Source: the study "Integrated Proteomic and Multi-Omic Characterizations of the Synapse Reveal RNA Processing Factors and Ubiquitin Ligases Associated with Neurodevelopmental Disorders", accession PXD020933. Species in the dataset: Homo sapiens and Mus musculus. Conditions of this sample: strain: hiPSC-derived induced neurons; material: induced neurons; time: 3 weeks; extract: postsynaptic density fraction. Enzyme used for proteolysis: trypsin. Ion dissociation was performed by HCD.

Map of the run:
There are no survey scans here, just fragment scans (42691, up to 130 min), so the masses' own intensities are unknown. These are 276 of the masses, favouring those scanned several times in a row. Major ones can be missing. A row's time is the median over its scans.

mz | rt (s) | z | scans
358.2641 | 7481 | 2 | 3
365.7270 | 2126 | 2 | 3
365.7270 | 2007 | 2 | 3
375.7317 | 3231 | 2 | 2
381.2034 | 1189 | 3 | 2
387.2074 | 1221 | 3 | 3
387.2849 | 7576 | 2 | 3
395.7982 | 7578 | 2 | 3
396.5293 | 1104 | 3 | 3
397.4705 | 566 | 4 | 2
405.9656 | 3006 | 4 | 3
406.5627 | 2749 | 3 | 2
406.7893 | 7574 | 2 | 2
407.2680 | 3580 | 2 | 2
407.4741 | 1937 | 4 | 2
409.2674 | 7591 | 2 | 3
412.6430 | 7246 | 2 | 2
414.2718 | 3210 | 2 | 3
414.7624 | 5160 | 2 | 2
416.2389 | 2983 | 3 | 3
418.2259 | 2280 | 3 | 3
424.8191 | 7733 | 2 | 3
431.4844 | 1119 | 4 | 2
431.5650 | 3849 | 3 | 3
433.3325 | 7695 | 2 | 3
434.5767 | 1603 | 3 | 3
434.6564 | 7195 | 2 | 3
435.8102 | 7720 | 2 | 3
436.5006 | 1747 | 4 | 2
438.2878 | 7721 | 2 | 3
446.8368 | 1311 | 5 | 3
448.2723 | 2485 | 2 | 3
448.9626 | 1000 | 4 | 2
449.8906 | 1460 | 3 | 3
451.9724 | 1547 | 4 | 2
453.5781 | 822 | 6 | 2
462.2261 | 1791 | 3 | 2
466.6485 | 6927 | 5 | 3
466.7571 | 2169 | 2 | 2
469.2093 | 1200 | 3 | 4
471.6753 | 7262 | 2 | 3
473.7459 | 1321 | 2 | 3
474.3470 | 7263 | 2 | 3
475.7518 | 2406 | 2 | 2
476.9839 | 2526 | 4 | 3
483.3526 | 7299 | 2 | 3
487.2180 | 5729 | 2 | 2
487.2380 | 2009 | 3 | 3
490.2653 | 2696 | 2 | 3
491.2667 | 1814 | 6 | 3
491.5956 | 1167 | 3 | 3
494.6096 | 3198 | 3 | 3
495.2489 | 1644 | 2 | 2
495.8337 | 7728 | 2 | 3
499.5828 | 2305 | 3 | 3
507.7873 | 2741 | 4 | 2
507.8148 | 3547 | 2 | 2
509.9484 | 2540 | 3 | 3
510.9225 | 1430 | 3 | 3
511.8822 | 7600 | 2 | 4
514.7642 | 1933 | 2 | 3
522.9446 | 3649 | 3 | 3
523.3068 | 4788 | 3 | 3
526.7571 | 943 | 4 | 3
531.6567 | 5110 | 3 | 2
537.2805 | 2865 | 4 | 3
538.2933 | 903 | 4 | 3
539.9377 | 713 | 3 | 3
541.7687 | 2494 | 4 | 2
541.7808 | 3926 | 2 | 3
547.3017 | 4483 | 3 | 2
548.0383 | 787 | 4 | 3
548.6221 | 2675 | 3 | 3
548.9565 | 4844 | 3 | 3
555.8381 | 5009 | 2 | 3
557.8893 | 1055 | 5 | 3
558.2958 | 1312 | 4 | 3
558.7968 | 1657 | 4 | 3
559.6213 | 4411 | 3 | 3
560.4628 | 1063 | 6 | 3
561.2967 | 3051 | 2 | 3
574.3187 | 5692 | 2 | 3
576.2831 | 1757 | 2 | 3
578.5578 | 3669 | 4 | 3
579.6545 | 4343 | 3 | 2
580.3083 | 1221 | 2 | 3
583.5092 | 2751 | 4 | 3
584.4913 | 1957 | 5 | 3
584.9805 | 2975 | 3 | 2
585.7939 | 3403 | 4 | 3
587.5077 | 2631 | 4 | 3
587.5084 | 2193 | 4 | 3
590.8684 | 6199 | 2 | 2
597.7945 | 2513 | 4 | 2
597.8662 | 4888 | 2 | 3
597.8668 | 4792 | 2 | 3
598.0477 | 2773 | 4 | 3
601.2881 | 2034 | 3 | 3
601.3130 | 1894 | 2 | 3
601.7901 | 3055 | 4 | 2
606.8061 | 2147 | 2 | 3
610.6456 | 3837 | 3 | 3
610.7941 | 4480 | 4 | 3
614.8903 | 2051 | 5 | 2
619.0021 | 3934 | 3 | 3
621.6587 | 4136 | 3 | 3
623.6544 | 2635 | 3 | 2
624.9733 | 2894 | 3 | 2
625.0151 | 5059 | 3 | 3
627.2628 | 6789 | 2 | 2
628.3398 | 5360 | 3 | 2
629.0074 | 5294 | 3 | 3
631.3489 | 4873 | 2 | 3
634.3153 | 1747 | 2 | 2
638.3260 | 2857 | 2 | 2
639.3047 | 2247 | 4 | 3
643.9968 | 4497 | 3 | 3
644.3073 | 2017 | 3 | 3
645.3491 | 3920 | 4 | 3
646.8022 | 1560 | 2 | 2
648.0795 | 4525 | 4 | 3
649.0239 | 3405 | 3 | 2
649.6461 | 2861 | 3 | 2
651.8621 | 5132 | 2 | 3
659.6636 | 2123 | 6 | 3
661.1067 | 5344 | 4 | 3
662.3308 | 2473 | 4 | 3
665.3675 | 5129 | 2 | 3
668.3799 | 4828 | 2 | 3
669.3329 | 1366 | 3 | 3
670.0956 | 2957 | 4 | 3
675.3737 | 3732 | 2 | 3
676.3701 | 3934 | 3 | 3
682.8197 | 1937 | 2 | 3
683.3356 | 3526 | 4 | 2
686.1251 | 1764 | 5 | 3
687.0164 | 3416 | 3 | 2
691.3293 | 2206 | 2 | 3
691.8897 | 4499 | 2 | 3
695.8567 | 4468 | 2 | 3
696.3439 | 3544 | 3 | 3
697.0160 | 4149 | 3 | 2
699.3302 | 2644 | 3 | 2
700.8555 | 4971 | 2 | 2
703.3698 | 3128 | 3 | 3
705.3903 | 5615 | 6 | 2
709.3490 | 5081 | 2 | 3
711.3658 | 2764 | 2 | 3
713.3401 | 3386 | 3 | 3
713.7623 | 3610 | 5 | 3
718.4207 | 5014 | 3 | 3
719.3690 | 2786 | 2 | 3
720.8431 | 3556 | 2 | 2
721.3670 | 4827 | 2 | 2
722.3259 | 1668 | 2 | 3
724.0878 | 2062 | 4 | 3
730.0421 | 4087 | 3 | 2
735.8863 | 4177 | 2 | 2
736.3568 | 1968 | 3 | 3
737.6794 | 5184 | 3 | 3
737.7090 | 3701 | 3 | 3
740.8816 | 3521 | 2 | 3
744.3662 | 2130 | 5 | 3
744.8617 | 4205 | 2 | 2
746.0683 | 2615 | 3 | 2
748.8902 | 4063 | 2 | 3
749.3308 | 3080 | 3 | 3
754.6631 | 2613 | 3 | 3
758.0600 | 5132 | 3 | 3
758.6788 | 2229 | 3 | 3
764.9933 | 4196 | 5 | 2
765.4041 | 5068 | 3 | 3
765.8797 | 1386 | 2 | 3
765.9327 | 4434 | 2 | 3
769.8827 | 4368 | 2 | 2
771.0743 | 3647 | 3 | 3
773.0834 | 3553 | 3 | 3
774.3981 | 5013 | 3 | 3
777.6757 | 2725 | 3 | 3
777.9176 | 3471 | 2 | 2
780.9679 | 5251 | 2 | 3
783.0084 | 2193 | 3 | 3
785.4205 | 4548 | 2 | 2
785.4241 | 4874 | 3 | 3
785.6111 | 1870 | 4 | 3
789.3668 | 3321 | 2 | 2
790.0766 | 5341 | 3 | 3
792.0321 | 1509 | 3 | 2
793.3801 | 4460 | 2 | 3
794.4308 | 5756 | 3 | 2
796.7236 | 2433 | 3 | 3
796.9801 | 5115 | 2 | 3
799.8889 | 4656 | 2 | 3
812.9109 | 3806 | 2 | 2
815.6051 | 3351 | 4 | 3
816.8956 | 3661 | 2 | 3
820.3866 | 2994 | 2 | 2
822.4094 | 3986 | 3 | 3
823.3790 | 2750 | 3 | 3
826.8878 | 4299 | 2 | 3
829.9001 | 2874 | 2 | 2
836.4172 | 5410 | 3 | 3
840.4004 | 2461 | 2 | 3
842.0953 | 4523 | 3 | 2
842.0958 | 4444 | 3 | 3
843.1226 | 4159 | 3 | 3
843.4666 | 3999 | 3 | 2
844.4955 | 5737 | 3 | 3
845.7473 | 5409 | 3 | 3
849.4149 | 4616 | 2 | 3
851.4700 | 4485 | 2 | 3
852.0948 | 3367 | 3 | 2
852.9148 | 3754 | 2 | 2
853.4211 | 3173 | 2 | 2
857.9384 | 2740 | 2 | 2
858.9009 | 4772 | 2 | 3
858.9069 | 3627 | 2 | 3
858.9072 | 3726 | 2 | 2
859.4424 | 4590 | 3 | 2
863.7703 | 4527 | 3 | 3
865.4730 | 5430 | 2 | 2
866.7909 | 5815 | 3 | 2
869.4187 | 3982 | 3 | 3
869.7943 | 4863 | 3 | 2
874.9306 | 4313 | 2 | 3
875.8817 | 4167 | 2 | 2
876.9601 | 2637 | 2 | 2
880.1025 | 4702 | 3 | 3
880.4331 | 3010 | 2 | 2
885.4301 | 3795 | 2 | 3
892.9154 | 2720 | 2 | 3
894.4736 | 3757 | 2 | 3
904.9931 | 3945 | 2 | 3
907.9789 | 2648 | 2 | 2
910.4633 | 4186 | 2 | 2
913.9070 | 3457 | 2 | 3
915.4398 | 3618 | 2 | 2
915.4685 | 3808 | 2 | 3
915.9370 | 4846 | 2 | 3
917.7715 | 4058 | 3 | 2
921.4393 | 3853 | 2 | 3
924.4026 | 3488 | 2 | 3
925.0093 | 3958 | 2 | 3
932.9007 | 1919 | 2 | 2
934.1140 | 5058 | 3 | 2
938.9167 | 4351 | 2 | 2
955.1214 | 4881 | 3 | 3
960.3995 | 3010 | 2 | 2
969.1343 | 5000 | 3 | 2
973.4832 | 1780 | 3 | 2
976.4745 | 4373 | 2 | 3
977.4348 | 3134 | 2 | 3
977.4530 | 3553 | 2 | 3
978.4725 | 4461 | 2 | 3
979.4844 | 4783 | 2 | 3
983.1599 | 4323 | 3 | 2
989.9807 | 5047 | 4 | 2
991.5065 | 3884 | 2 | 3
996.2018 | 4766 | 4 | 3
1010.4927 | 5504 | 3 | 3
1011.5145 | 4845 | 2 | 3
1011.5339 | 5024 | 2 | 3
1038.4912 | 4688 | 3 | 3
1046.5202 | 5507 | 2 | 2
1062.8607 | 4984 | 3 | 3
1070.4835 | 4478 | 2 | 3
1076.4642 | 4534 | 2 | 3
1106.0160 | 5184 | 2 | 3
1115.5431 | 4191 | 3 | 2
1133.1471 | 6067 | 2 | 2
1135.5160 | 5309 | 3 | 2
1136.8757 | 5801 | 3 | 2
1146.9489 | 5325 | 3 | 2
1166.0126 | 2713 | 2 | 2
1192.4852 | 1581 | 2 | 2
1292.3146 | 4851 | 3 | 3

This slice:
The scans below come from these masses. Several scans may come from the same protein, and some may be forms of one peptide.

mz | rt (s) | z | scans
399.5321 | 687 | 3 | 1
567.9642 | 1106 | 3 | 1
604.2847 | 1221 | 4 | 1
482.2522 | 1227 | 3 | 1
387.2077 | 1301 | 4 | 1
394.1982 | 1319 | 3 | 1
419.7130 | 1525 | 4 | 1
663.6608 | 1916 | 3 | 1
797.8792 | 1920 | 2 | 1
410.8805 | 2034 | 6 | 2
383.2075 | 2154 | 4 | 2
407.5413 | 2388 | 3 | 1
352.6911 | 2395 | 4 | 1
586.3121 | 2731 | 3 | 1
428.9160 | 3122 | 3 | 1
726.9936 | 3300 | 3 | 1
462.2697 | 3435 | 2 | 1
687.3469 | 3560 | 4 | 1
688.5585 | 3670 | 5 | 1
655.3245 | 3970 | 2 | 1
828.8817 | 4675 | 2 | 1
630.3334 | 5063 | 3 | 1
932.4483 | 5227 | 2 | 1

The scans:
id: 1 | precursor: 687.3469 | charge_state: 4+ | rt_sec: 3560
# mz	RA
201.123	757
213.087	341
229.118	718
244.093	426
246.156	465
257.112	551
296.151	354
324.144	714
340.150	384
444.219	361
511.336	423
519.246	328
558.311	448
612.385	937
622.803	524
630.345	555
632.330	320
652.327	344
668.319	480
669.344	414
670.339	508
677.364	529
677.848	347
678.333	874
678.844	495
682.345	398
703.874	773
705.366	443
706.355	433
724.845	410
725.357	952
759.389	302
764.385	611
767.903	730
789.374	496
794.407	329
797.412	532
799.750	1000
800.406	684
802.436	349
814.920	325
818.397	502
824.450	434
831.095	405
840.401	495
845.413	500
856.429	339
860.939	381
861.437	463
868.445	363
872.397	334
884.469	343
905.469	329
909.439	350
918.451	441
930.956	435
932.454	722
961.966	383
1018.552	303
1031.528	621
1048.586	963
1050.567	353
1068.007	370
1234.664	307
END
Top hit: RLQITPDSN[+0.9840]GEQFSSLIQREPSSR
Est. probability: 90%
Fragment assignments: 511.336: b4, 612.385: b5, 630.345: y11^2, 703.874: y12^2, 759.389: y13-17^2, 767.903: y13^2, 860.939: y15^2, 861.437: y15^2 13C, 909.439: y16-18^2, 918.451: y16^2, 961.966: y17^2, 1068.007: y19^2

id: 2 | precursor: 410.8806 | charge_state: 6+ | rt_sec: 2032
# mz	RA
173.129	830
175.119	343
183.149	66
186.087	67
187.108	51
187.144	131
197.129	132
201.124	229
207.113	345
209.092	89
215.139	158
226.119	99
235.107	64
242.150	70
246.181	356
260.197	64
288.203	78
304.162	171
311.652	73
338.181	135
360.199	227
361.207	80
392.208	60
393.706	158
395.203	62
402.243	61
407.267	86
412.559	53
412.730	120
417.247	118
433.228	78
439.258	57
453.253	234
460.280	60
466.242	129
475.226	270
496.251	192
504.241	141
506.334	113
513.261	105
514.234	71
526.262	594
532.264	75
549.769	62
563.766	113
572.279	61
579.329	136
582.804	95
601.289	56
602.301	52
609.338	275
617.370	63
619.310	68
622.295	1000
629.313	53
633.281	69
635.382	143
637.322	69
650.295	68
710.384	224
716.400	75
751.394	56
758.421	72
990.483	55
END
Top hit: VSFNKPDSHGGVPIHHYQVDVK
Est. probability: 90%
Fragment assignments: 187.108: b2, 246.181: y2, 361.207: y3, 412.559: y10^3, 460.280: y4, 513.261: y8^2, 563.766: b11^2, 751.394: y6

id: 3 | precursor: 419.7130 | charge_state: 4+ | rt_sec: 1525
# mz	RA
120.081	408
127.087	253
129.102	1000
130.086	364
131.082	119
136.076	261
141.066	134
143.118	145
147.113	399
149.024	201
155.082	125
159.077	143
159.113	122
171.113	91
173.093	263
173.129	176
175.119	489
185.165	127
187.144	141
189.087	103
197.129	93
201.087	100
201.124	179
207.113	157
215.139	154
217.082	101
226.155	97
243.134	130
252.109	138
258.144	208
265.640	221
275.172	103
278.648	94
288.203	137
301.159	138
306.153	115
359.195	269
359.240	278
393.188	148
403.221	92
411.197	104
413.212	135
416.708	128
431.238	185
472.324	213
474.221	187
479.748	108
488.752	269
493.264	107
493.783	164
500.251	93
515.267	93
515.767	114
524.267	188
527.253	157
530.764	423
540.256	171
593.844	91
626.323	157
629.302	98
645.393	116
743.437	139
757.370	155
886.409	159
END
Top hit: SVHSFAADSEELKQK
Est. probability: 99%
Fragment assignments: 120.081: imm F, 129.102: y1-18, 130.086: y1-17, 147.113: y1, 159.113: a2, 258.144: y2-17, 275.172: y2, 306.153: b3-18, 393.188: b4-18, 411.197: b4, 431.238: y7^2, 479.748: y8-18^2, 488.752: y8^2, 515.267: y9-18^2, 515.767: y9-18^2 13C, 524.267: y9^2, 540.256: b5-18, 629.302: b6, 645.393: y5

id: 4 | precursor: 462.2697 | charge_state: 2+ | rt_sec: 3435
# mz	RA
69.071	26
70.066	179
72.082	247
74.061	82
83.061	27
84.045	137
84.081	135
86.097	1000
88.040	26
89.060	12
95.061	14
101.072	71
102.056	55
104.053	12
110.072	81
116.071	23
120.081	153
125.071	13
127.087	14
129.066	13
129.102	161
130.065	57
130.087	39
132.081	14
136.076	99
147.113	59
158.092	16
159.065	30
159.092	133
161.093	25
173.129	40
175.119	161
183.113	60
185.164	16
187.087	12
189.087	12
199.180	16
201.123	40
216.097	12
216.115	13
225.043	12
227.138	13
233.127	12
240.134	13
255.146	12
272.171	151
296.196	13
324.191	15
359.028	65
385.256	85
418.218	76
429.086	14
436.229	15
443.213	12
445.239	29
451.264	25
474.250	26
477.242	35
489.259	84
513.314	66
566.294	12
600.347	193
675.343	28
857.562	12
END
Top hit: [-17.0265]-QVISQLPR
Est. probability: 99%
Fragment assignments: 70.066: imm P, 72.082: imm V, 84.045: a1, 86.097: imm L/I, 101.072: imm Q, 158.092: y1-17, 173.129: internal IS-28, 175.119: y1, 183.113: a2, 201.123: internal IS, 216.097: internal SQ, 255.146: y2-17, 272.171: y2, 296.196: a3, 324.191: b3, 385.256: y3, 513.314: y4, 600.347: y5

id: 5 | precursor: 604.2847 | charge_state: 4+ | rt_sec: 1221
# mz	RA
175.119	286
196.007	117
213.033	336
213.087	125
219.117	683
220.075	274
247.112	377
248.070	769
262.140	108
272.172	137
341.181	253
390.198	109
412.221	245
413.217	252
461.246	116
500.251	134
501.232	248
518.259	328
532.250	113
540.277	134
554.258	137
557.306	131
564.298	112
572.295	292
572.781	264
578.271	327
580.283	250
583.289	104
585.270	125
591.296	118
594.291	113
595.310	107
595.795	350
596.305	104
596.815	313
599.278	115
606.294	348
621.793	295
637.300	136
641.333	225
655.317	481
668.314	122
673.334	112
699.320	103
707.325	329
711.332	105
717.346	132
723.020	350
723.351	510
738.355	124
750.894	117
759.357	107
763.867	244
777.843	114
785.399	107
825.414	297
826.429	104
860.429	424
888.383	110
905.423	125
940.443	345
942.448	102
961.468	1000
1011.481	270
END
Top hit: SC[+57.0215]PDKAQTIGNSGSAN[+0.9840]GIHQQDK
Est. probability: 99%
Fragment assignments: 220.075: a2, 248.070: b2, 262.140: y2, 341.181: internal PDK, 390.198: y3, 412.221: internal PDKA, 413.217: y7^2, 500.251: y4-18, 501.232: b9^2, 518.259: y4, 540.277: internal PDKAQ, 578.271: y11^2, 621.793: y12^2, 637.300: y5-18, 655.317: y5, 707.325: y14^2, 723.020: y21^3, 723.351: y21^3 13C, 763.867: y15^2, 825.414: y7, 888.383: b8, 905.423: y18-17^2, 940.443: y8, 1011.481: y9

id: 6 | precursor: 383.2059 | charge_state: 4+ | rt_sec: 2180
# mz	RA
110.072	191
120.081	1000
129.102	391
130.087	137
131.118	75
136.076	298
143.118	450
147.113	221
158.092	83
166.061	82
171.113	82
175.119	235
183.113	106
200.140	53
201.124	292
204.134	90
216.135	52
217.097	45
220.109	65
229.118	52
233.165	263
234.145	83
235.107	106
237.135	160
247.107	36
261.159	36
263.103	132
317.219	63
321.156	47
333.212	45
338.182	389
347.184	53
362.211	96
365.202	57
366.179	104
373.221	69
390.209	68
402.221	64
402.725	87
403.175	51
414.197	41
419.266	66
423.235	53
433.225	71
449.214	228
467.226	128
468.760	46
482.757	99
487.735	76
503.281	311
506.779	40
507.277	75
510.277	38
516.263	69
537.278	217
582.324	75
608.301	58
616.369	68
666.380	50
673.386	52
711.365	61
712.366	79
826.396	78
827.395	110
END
Top hit: VHELEKLDVEYR
Est. probability: 99%
Fragment assignments: 110.072: imm H, 136.076: imm Y, 158.092: y1-17, 175.119: y1, 237.135: b2, 321.156: y2-17, 338.182: y2, 366.179: b3, 449.214: y3-18, 467.226: y3, 482.757: b8^2, 608.301: b5

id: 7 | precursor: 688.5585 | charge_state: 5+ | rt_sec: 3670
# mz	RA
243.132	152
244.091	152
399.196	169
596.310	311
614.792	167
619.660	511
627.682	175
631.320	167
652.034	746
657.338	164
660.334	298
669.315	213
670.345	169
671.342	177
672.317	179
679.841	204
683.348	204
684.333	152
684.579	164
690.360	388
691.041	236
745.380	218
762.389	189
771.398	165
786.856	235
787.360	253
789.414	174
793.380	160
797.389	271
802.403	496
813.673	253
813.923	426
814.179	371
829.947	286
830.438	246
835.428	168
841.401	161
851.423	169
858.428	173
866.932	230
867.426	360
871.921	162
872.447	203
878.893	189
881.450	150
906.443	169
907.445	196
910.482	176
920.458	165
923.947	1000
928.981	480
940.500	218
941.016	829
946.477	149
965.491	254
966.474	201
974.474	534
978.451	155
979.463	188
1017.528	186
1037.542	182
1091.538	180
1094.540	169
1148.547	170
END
Top hit: GQGDYSKIEIFQTLPVREPSPPSIHGQPSSGK at M+2
Est. probability: 85%
Other candidates: none of these (prob. 15%)
Fragment assignments: 399.196: y8^2, 596.310: y12^2, 619.660: y18^3, 631.320: y13-17^2, 660.334: y7, 679.841: y14-17^2, 691.041: y20^3, 797.389: y8, 830.438: b15-18^2, 910.482: y9, 920.458: y18-17^2, 928.981: y18^2, 978.451: b9, 979.463: b9 13C, 1091.538: b10, 1094.540: y11

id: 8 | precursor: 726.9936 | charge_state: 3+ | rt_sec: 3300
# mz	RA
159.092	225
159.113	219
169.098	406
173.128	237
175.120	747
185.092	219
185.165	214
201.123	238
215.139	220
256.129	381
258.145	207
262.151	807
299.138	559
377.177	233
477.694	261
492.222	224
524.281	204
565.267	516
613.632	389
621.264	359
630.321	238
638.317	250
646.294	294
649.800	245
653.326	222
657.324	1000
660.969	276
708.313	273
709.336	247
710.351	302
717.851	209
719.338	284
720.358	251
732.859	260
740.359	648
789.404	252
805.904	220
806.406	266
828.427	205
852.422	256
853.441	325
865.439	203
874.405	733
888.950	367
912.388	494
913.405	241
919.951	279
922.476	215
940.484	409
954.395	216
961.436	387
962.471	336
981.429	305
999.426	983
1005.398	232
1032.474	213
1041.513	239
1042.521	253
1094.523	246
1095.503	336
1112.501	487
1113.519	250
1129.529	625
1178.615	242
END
Top hit: VC[+57.0215]KDC[+57.0215]YQIISGFTDSEEK
Est. probability: 90%
Fragment assignments: 258.145: y2-18, 477.694: b7^2, 492.222: y4, 708.313: y6, 912.388: y8, 954.395: b7, 981.429: y9-18, 999.426: y9, 1095.503: y10-17, 1112.501: y10

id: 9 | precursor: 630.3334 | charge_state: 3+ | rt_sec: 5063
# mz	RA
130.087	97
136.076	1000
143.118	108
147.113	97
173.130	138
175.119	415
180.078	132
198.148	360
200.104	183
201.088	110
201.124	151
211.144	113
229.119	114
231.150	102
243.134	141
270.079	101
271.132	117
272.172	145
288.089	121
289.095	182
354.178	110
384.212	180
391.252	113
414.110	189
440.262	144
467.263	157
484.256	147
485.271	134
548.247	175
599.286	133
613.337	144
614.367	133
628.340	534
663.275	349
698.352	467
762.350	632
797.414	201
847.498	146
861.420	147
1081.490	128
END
Top hit: AQATIPLLGYVVDEM[+15.9949]PR
Est. probability: 99%
Fragment assignments: 136.076: imm Y, 175.119: y1, 200.104: b2, 211.144: internal IP, 272.172: y2, 354.178: b4-18, 467.263: b5-18, 484.256: y4-64, 485.271: b5, 548.247: y4, 663.275: y5, 698.352: y6-64, 762.350: y6, 797.414: y7-64, 847.498: b9-18, 861.420: y7, 1081.490: y9

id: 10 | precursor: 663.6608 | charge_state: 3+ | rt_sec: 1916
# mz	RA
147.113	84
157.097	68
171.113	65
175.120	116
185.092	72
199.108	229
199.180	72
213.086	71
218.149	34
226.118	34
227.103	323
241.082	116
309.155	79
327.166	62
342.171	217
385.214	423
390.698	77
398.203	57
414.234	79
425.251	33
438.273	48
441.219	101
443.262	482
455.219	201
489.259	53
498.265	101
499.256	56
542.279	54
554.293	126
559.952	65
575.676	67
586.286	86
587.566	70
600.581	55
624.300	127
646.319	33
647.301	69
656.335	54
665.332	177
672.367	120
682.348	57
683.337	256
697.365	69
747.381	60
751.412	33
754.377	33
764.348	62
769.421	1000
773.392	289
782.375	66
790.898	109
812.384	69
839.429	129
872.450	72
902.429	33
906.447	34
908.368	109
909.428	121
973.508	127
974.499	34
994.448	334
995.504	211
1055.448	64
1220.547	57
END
Top hit: IYSFGLGGN[+0.9840]GQLGTGSTSNR at M+2
Est. probability: 35%
Other candidates: IYSFGLGGNGQLGTGSTSN[+0.9840]R at M+2 (prob. 5%); none of these (prob. 60%)
Fragment assignments, assuming the first: 175.120: y1, 812.384: y17^2

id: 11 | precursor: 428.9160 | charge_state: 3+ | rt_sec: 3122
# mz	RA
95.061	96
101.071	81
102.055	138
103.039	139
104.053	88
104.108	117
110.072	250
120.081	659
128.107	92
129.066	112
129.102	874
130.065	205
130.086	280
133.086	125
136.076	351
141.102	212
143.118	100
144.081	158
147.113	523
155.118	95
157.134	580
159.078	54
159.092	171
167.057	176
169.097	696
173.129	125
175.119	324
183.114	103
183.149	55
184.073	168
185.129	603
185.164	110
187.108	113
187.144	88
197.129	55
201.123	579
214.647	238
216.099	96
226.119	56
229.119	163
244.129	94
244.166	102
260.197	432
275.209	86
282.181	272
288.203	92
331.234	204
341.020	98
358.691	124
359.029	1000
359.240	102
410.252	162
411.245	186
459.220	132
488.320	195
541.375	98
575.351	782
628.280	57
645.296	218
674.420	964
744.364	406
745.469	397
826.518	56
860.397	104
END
Top hit: TNDKWVIPALK
Est. probability: 99%
Fragment assignments: 129.102: y1-18, 130.086: y1-17, 147.113: y1, 159.092: imm W, 214.647: y4^2, 216.099: b2, 260.197: y2, 331.234: y3, 459.220: b4, 541.375: y5, 645.296: b5, 744.364: b6, 826.518: y7

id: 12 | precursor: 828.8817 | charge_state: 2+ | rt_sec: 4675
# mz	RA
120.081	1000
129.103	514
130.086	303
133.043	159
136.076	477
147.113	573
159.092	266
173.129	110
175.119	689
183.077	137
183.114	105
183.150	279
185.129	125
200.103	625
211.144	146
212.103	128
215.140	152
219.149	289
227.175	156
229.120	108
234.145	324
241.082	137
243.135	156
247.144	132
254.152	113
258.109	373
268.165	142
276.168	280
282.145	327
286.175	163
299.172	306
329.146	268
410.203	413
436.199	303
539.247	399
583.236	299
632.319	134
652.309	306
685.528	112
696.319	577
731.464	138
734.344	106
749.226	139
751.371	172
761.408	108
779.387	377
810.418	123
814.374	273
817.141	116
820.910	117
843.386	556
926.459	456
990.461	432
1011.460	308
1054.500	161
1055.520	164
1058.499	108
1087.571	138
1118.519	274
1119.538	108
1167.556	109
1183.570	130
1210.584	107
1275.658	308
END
Top hit: [-17.0265]-QVAQEQFFLM[+15.9949]C[+57.0215]TR
Est. probability: 99%
Fragment assignments: 120.081: imm F, 133.043: imm C(cam), 175.119: y1, 183.114: a2, 254.152: a3, 276.168: y2, 282.145: b3, 299.172: internal VAQ, 329.146: internal AQE, 410.203: b4, 436.199: y3, 539.247: b5, 583.236: y4, 632.319: y5-64, 696.319: y5, 779.387: y6-64, 814.374: b7, 843.386: y6, 926.459: y7-64, 990.461: y7, 1118.519: y8

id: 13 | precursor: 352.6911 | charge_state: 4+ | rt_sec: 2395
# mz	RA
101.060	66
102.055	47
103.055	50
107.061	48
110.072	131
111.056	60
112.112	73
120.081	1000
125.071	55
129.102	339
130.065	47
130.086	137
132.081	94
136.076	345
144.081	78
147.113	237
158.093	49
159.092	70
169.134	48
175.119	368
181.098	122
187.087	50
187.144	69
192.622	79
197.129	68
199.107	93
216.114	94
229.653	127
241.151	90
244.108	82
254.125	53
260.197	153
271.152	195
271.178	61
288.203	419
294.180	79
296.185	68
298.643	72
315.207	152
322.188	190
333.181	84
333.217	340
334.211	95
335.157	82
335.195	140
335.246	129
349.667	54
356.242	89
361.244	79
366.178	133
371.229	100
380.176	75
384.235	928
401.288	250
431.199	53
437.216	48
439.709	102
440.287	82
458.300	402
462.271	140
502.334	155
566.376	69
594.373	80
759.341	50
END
Top hit: AKHSGDYFTLLR
Est. probability: 99%
Fragment assignments: 110.072: imm H, 120.081: imm F, 136.076: imm Y, 158.093: y1-17, 175.119: y1, 271.178: y2-17, 288.203: y2, 298.643: b6^2, 380.176: b7^2, 401.288: y3, 502.334: y4, 759.341: b7

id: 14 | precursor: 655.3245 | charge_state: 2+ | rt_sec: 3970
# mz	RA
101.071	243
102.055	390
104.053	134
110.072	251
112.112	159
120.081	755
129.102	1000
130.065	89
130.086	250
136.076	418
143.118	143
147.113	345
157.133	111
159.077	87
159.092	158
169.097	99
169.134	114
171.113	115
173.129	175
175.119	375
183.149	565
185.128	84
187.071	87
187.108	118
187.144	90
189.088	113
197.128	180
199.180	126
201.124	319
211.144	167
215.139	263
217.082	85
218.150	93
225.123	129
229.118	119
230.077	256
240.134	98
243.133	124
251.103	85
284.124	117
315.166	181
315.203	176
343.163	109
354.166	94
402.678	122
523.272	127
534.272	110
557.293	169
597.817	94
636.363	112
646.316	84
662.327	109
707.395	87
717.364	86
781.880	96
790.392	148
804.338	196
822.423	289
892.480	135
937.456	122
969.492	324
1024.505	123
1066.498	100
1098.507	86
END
Top hit: ELEFQQMLDR at M+1
Est. probability: 90%
Fragment assignments: 101.071: imm Q, 102.055: a1, 104.053: imm M, 120.081: imm F, 175.119: y1, 215.139: a2, 225.123: b2-18, 243.133: b2, 354.166: b3-18, 534.272: y4, 662.327: y5, 790.392: y6, 937.456: y7, 1066.498: y8

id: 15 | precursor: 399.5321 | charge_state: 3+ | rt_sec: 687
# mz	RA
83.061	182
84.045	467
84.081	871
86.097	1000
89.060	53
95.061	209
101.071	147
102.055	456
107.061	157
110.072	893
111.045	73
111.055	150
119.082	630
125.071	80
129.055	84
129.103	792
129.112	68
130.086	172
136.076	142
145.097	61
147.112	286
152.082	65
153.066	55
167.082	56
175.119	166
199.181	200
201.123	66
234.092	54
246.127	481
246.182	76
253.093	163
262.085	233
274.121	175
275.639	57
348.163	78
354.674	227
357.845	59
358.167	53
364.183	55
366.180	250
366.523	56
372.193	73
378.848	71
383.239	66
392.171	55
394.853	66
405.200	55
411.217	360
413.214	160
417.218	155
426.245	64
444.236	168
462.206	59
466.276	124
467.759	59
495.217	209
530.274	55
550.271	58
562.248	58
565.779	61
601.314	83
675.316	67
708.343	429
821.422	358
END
Top hit: HDLETAM[+15.9949]HVK
Est. probability: 90%
Fragment assignments: 84.045: imm E-18, 84.081: imm K-17, 86.097: imm L/I, 102.055: imm E, 110.072: imm H, 129.103: y1-18, 130.086: y1-17, 147.112: y1, 246.182: y2, 253.093: b2, 348.163: b3-18, 366.180: b3, 383.239: y3, 466.276: y4-64, 495.217: b4, 530.274: y4, 601.314: y5

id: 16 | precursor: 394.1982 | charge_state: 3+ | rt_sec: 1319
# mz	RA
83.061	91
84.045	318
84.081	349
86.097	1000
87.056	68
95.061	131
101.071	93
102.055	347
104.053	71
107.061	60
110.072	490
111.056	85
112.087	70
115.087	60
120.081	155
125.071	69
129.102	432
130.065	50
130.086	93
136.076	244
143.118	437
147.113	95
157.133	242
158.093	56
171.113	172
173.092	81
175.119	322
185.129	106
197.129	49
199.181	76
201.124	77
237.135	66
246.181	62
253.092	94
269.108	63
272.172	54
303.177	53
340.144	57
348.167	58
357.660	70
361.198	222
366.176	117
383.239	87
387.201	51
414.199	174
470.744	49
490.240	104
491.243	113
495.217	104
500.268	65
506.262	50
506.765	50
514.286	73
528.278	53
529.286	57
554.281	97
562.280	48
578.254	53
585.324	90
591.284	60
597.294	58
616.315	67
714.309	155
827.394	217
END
Against scan 15, this peptide measures about 16.00 Da lighter. Recurring here: that scan's b2, b3, b4, y1, y2 and y3. Shifted by that mass: that scan's y5 to 585.324.
Top hit: HDLETAMHVK
Est. probability: 99%
Fragment assignments: 84.045: imm E-18, 84.081: imm K-17, 86.097: imm L/I, 102.055: imm E, 104.053: imm M, 110.072: imm H, 129.102: y1-18, 130.086: y1-17, 147.113: y1, 246.181: y2, 253.092: b2, 340.144: internal AMH, 348.167: b3-18, 366.176: b3, 383.239: y3, 495.217: b4, 514.286: y4, 578.254: b5-18, 585.324: y5

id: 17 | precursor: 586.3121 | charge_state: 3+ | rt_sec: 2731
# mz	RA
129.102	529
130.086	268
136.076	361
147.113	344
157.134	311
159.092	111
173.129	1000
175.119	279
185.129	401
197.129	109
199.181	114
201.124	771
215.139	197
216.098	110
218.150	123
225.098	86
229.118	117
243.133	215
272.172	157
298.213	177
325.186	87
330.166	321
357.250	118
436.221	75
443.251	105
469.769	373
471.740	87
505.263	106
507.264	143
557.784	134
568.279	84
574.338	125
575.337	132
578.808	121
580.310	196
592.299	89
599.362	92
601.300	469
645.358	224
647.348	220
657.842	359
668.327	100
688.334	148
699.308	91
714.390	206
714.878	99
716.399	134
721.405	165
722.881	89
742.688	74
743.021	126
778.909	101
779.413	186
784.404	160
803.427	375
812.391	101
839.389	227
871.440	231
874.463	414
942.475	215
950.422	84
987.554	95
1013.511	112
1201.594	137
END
Top hit: SLEIISTAASHSNSAIR
Est. probability: 99%
Fragment assignments: 173.129: a2, 175.119: y1, 201.124: b2, 215.139: internal LE-28, 225.098: internal SH, 243.133: internal LE, 330.166: b3, 436.221: y8^2, 443.251: b4, 471.740: y9^2, 507.264: y10^2, 557.784: y11^2, 580.310: prec-18^3, 592.299: y12-18^2, 601.300: y12^2, 647.348: y6, 657.842: y13^2, 714.390: y14^2, 778.909: y15^2, 779.413: y15^2 13C, 784.404: y7, 871.440: y8, 942.475: y9, 1013.511: y10, 1201.594: y12
Probably mixed in: ALIASAGADALAK [z=2] - 147.113: y1, 185.129: b2, 218.150: y2, 298.213: b3, 645.358: y7, 716.399: y8, 803.427: y9, 874.463: y10, 987.554: y11

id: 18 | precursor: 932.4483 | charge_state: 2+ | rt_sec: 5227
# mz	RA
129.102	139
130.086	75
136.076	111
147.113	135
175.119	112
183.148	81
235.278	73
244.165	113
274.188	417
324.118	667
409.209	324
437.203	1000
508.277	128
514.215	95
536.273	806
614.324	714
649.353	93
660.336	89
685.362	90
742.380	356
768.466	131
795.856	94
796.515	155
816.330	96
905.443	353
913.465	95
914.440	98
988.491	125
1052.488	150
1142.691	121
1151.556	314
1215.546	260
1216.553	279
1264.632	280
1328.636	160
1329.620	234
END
Top hit: [-17.0265]-QDPLVLYM[+15.9949]YGAPQDVR
Est. probability: 99%
Fragment assignments: 136.076: imm Y, 175.119: y1, 274.188: y2, 324.118: b3, 409.209: a4, 437.203: b4, 508.277: a5, 536.273: b5, 614.324: y5, 649.353: b6, 685.362: y6, 742.380: y7, 905.443: y8, 1052.488: y9, 1215.546: y10, 1216.553: y10 13C, 1264.632: y11-64, 1328.636: y11, 1329.620: b12-18

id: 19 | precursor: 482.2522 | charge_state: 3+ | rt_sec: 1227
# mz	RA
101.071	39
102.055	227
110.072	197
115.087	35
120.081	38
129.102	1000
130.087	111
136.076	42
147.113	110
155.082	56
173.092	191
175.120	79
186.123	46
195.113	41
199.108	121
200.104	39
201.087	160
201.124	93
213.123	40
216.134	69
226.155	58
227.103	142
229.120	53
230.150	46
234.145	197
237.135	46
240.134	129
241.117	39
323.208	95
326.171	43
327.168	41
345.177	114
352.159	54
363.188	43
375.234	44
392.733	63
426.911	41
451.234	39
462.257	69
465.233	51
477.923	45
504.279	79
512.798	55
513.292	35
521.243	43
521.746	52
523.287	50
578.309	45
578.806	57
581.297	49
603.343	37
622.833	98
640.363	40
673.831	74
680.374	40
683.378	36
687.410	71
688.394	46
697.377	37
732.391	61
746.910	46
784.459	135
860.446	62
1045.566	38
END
Top hit: AEAQGKQEVESLR
Est. probability: 99%
Fragment assignments: 101.071: imm Q, 102.055: imm E, 173.092: a2, 175.120: y1, 201.087: b2, 375.234: y3, 504.279: y4, 523.287: y9^2, 578.309: y10-18^2, 578.806: y10-17^2, 603.343: y5, 622.833: y11^2, 732.391: y6, 860.446: y7, 1045.566: y9

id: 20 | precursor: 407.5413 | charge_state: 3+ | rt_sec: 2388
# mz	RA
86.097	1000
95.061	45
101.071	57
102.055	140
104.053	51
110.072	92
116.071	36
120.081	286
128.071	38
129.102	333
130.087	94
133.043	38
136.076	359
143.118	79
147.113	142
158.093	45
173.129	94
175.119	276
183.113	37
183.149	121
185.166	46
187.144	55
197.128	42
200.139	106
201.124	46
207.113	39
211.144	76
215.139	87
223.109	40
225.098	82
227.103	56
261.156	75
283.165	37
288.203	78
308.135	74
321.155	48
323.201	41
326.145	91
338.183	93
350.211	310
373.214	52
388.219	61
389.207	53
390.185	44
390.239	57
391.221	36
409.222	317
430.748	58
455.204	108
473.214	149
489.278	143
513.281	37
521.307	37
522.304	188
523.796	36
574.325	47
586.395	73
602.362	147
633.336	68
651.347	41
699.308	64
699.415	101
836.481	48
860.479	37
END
Top hit: SHTFPELAYR
Est. probability: 99%
Fragment assignments: 86.097: imm L/I, 102.055: imm E, 110.072: imm H, 120.081: imm F, 136.076: imm Y, 158.093: y1-17, 175.119: y1, 225.098: b2, 227.103: internal PE, 308.135: b3-18, 321.155: y2-17, 326.145: b3, 338.183: y2, 409.222: y3, 455.204: b4-18, 473.214: b4, 522.304: y4, 633.336: y5-18, 651.347: y5, 699.308: b6

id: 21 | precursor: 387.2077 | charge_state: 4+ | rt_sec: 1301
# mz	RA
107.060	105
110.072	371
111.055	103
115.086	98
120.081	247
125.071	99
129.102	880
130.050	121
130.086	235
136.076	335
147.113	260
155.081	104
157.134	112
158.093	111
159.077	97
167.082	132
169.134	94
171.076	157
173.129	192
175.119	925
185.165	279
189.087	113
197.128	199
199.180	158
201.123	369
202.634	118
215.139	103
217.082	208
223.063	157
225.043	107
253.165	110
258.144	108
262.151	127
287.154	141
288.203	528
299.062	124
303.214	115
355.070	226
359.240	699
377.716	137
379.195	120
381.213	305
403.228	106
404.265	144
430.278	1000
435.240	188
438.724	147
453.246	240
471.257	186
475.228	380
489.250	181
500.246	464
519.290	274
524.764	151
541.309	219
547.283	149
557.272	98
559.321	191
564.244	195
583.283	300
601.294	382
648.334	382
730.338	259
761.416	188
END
Top hit: VPEMEAKIEDTKR
Est. probability: 90%
Fragment assignments: 158.093: y1-17, 169.134: a2, 175.119: y1, 197.128: b2, 202.634: y3^2, 303.214: y2, 381.213: y6^2, 404.265: y3, 519.290: y4, 648.334: y5, 761.416: y6
Probably mixed in: LRDDTEAAIR [z=3] - 288.203: y2, 359.240: y3, 430.278: y4, 500.246: b4, 559.321: y5, 601.294: b5, 730.338: b6

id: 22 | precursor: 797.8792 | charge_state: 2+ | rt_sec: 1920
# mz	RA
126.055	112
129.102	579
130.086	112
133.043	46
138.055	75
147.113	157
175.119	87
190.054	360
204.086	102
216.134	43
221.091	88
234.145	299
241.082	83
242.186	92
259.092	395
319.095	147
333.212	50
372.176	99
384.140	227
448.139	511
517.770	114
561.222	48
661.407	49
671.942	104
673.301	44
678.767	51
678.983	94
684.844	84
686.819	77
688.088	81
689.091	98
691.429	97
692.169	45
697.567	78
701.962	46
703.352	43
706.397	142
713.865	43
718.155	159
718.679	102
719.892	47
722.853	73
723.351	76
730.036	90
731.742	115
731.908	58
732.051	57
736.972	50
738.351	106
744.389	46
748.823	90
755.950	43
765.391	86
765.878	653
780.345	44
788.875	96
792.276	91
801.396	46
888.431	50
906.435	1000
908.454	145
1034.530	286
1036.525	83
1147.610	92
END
Top hit: [+42.0106]-M[+15.9949]EEIKPASASC[+57.0215]VSK
Est. probability: 99%
Fragment assignments: 129.102: y1-18, 130.086: y1-17, 133.043: imm C(cam), 147.113: y1, 190.054: b1, 216.134: y2-18, 234.145: y2, 241.082: internal EE-18, 242.186: internal IK, 259.092: internal EE, 319.095: b2, 333.212: y3, 372.176: internal EEI, 384.140: b3-64, 448.139: b3, 517.770: y10^2, 561.222: b4, 703.352: y13^2, 738.351: y7, 765.878: prec-64^2, 788.875: prec-18^2, 888.431: y9-18, 906.435: y9, 1034.530: y10, 1147.610: y11

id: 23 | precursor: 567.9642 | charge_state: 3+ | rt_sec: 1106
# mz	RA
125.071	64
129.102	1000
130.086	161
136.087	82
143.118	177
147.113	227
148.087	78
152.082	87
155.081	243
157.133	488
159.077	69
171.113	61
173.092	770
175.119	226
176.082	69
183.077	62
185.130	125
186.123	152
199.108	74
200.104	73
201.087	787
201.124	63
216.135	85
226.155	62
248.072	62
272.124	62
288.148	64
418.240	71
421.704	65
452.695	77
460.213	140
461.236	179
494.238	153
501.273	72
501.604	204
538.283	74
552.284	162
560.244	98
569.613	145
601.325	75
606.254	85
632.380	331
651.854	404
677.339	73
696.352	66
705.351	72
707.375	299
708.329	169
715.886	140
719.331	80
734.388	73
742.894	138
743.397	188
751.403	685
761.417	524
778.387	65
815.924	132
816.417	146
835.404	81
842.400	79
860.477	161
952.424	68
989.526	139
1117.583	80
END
Relative to scan 19, the neutral mass is about 257.14 Da heavier. Shared peaks include scan 19's b2. Shifted by that mass, divided by the ion's charge: that scan's y4 to 761.417 (y6 here), y5 to 860.477 (y7 here), y6 to 989.526 (y8 here), y7 to 1117.583 (y9 here), y9^2 to 651.854 (y11^2 here).
Top hit: AEAQGKQEVESLREK
Est. probability: 99%
Fragment assignments: 129.102: y1-18, 130.086: y1-17, 147.113: y1, 173.092: a2, 183.077: b2-18, 186.123: internal GK, 200.104: internal AQ, 201.087: b2, 201.124: internal SL, 272.124: b3, 421.704: b8^2, 501.273: y13^3, 651.854: y11^2, 705.351: b13-17^2, 707.375: y12-17^2, 715.886: y12^2, 742.894: y13-17^2, 743.397: y13-17^2 13C, 751.403: y13^2, 761.417: y6, 778.387: b14^2, 815.924: y14^2, 842.400: b8, 860.477: y7, 989.526: y8, 1117.583: y9

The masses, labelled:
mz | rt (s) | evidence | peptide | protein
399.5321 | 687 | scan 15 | HDLETAM[+15.9949]HVK | CLIP2
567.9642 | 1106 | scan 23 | AEAQGKQEVESLREK | CLIP2
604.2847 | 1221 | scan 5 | SC[+57.0215]PDKAQTIGNSGSAN[+0.9840]GIHQQDK | CLIP2
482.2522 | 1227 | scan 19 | AEAQGKQEVESLR | CLIP2
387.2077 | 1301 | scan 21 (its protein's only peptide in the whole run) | VPEMEAKIEDTKR | TEX2 (rests on one peptide)
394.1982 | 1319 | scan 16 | HDLETAMHVK | CLIP2
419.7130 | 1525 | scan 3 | SVHSFAADSEELKQK | FGD4
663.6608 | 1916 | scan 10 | IYSFGLGGN[+0.9840]GQLGTGSTSNR at M+2 (only a guess) | HERC4, if the peptide is right
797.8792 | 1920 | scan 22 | [+42.0106]-M[+15.9949]EEIKPASASC[+57.0215]VSK | FGD4
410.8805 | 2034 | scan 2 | VSFNKPDSHGGVPIHHYQVDVK | NCAM2
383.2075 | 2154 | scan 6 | VHELEKLDVEYR | CLIP2
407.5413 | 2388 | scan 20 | SHTFPELAYR | FARSB
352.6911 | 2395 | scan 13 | AKHSGDYFTLLR | USP9X
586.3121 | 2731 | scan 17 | SLEIISTAASHSNSAIR | FGD4
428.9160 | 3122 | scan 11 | TNDKWVIPALK | USP9X (or a close relative)
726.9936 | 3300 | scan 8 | VC[+57.0215]KDC[+57.0215]YQIISGFTDSEEK | FGD4
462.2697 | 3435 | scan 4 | [-17.0265]-QVISQLPR | OCRL
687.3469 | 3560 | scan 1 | RLQITPDSN[+0.9840]GEQFSSLIQREPSSR | NEDD4L
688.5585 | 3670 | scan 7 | GQGDYSKIEIFQTLPVREPSPPSIHGQPSSGK at M+2 | NCAM2
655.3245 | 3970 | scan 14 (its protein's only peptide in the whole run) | ELEFQQMLDR at M+1 | SCN9A (rests on one peptide)
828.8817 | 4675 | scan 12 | [-17.0265]-QVAQEQFFLM[+15.9949]C[+57.0215]TR | USP9X
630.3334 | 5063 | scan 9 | AQATIPLLGYVVDEM[+15.9949]PR | FGD4
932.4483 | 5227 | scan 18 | [-17.0265]-QDPLVLYM[+15.9949]YGAPQDVR | FGD4

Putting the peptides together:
- Scans 2 and 7: 2 peptides of Neural cell adhesion molecule 2 (NCAM2, O15394). These scans cover residues 514-535 and 576-607 of its 837 residues.
- Scans 3, 8, 9, 17, 18 and 22: 6 peptides of FYVE, RhoGEF and PH domain-containing protein 4 (FGD4, Q96M96). These scans cover residues 1-14, 379-395, 610-627, 669-701 and 716-730 of its 766 residues.
- Scans 5, 6, 15, 16, 19 and 23: 5 peptides of CAP-Gly domain-containing linker protein 2 (CLIP2, Q9UDT6). These scans cover residues 671-680, 732-743, 772-786 and 1016-1038 of its 1046 residues.
- Scans 11, 12 and 13: 3 peptides of Ubiquitin carboxyl-terminal hydrolase 9X (USP9X, Q93008). These scans cover residues 561-571, 1330-1342 and 1369-1380 of its 2554 residues. 1 of the peptides could also come from a close relative.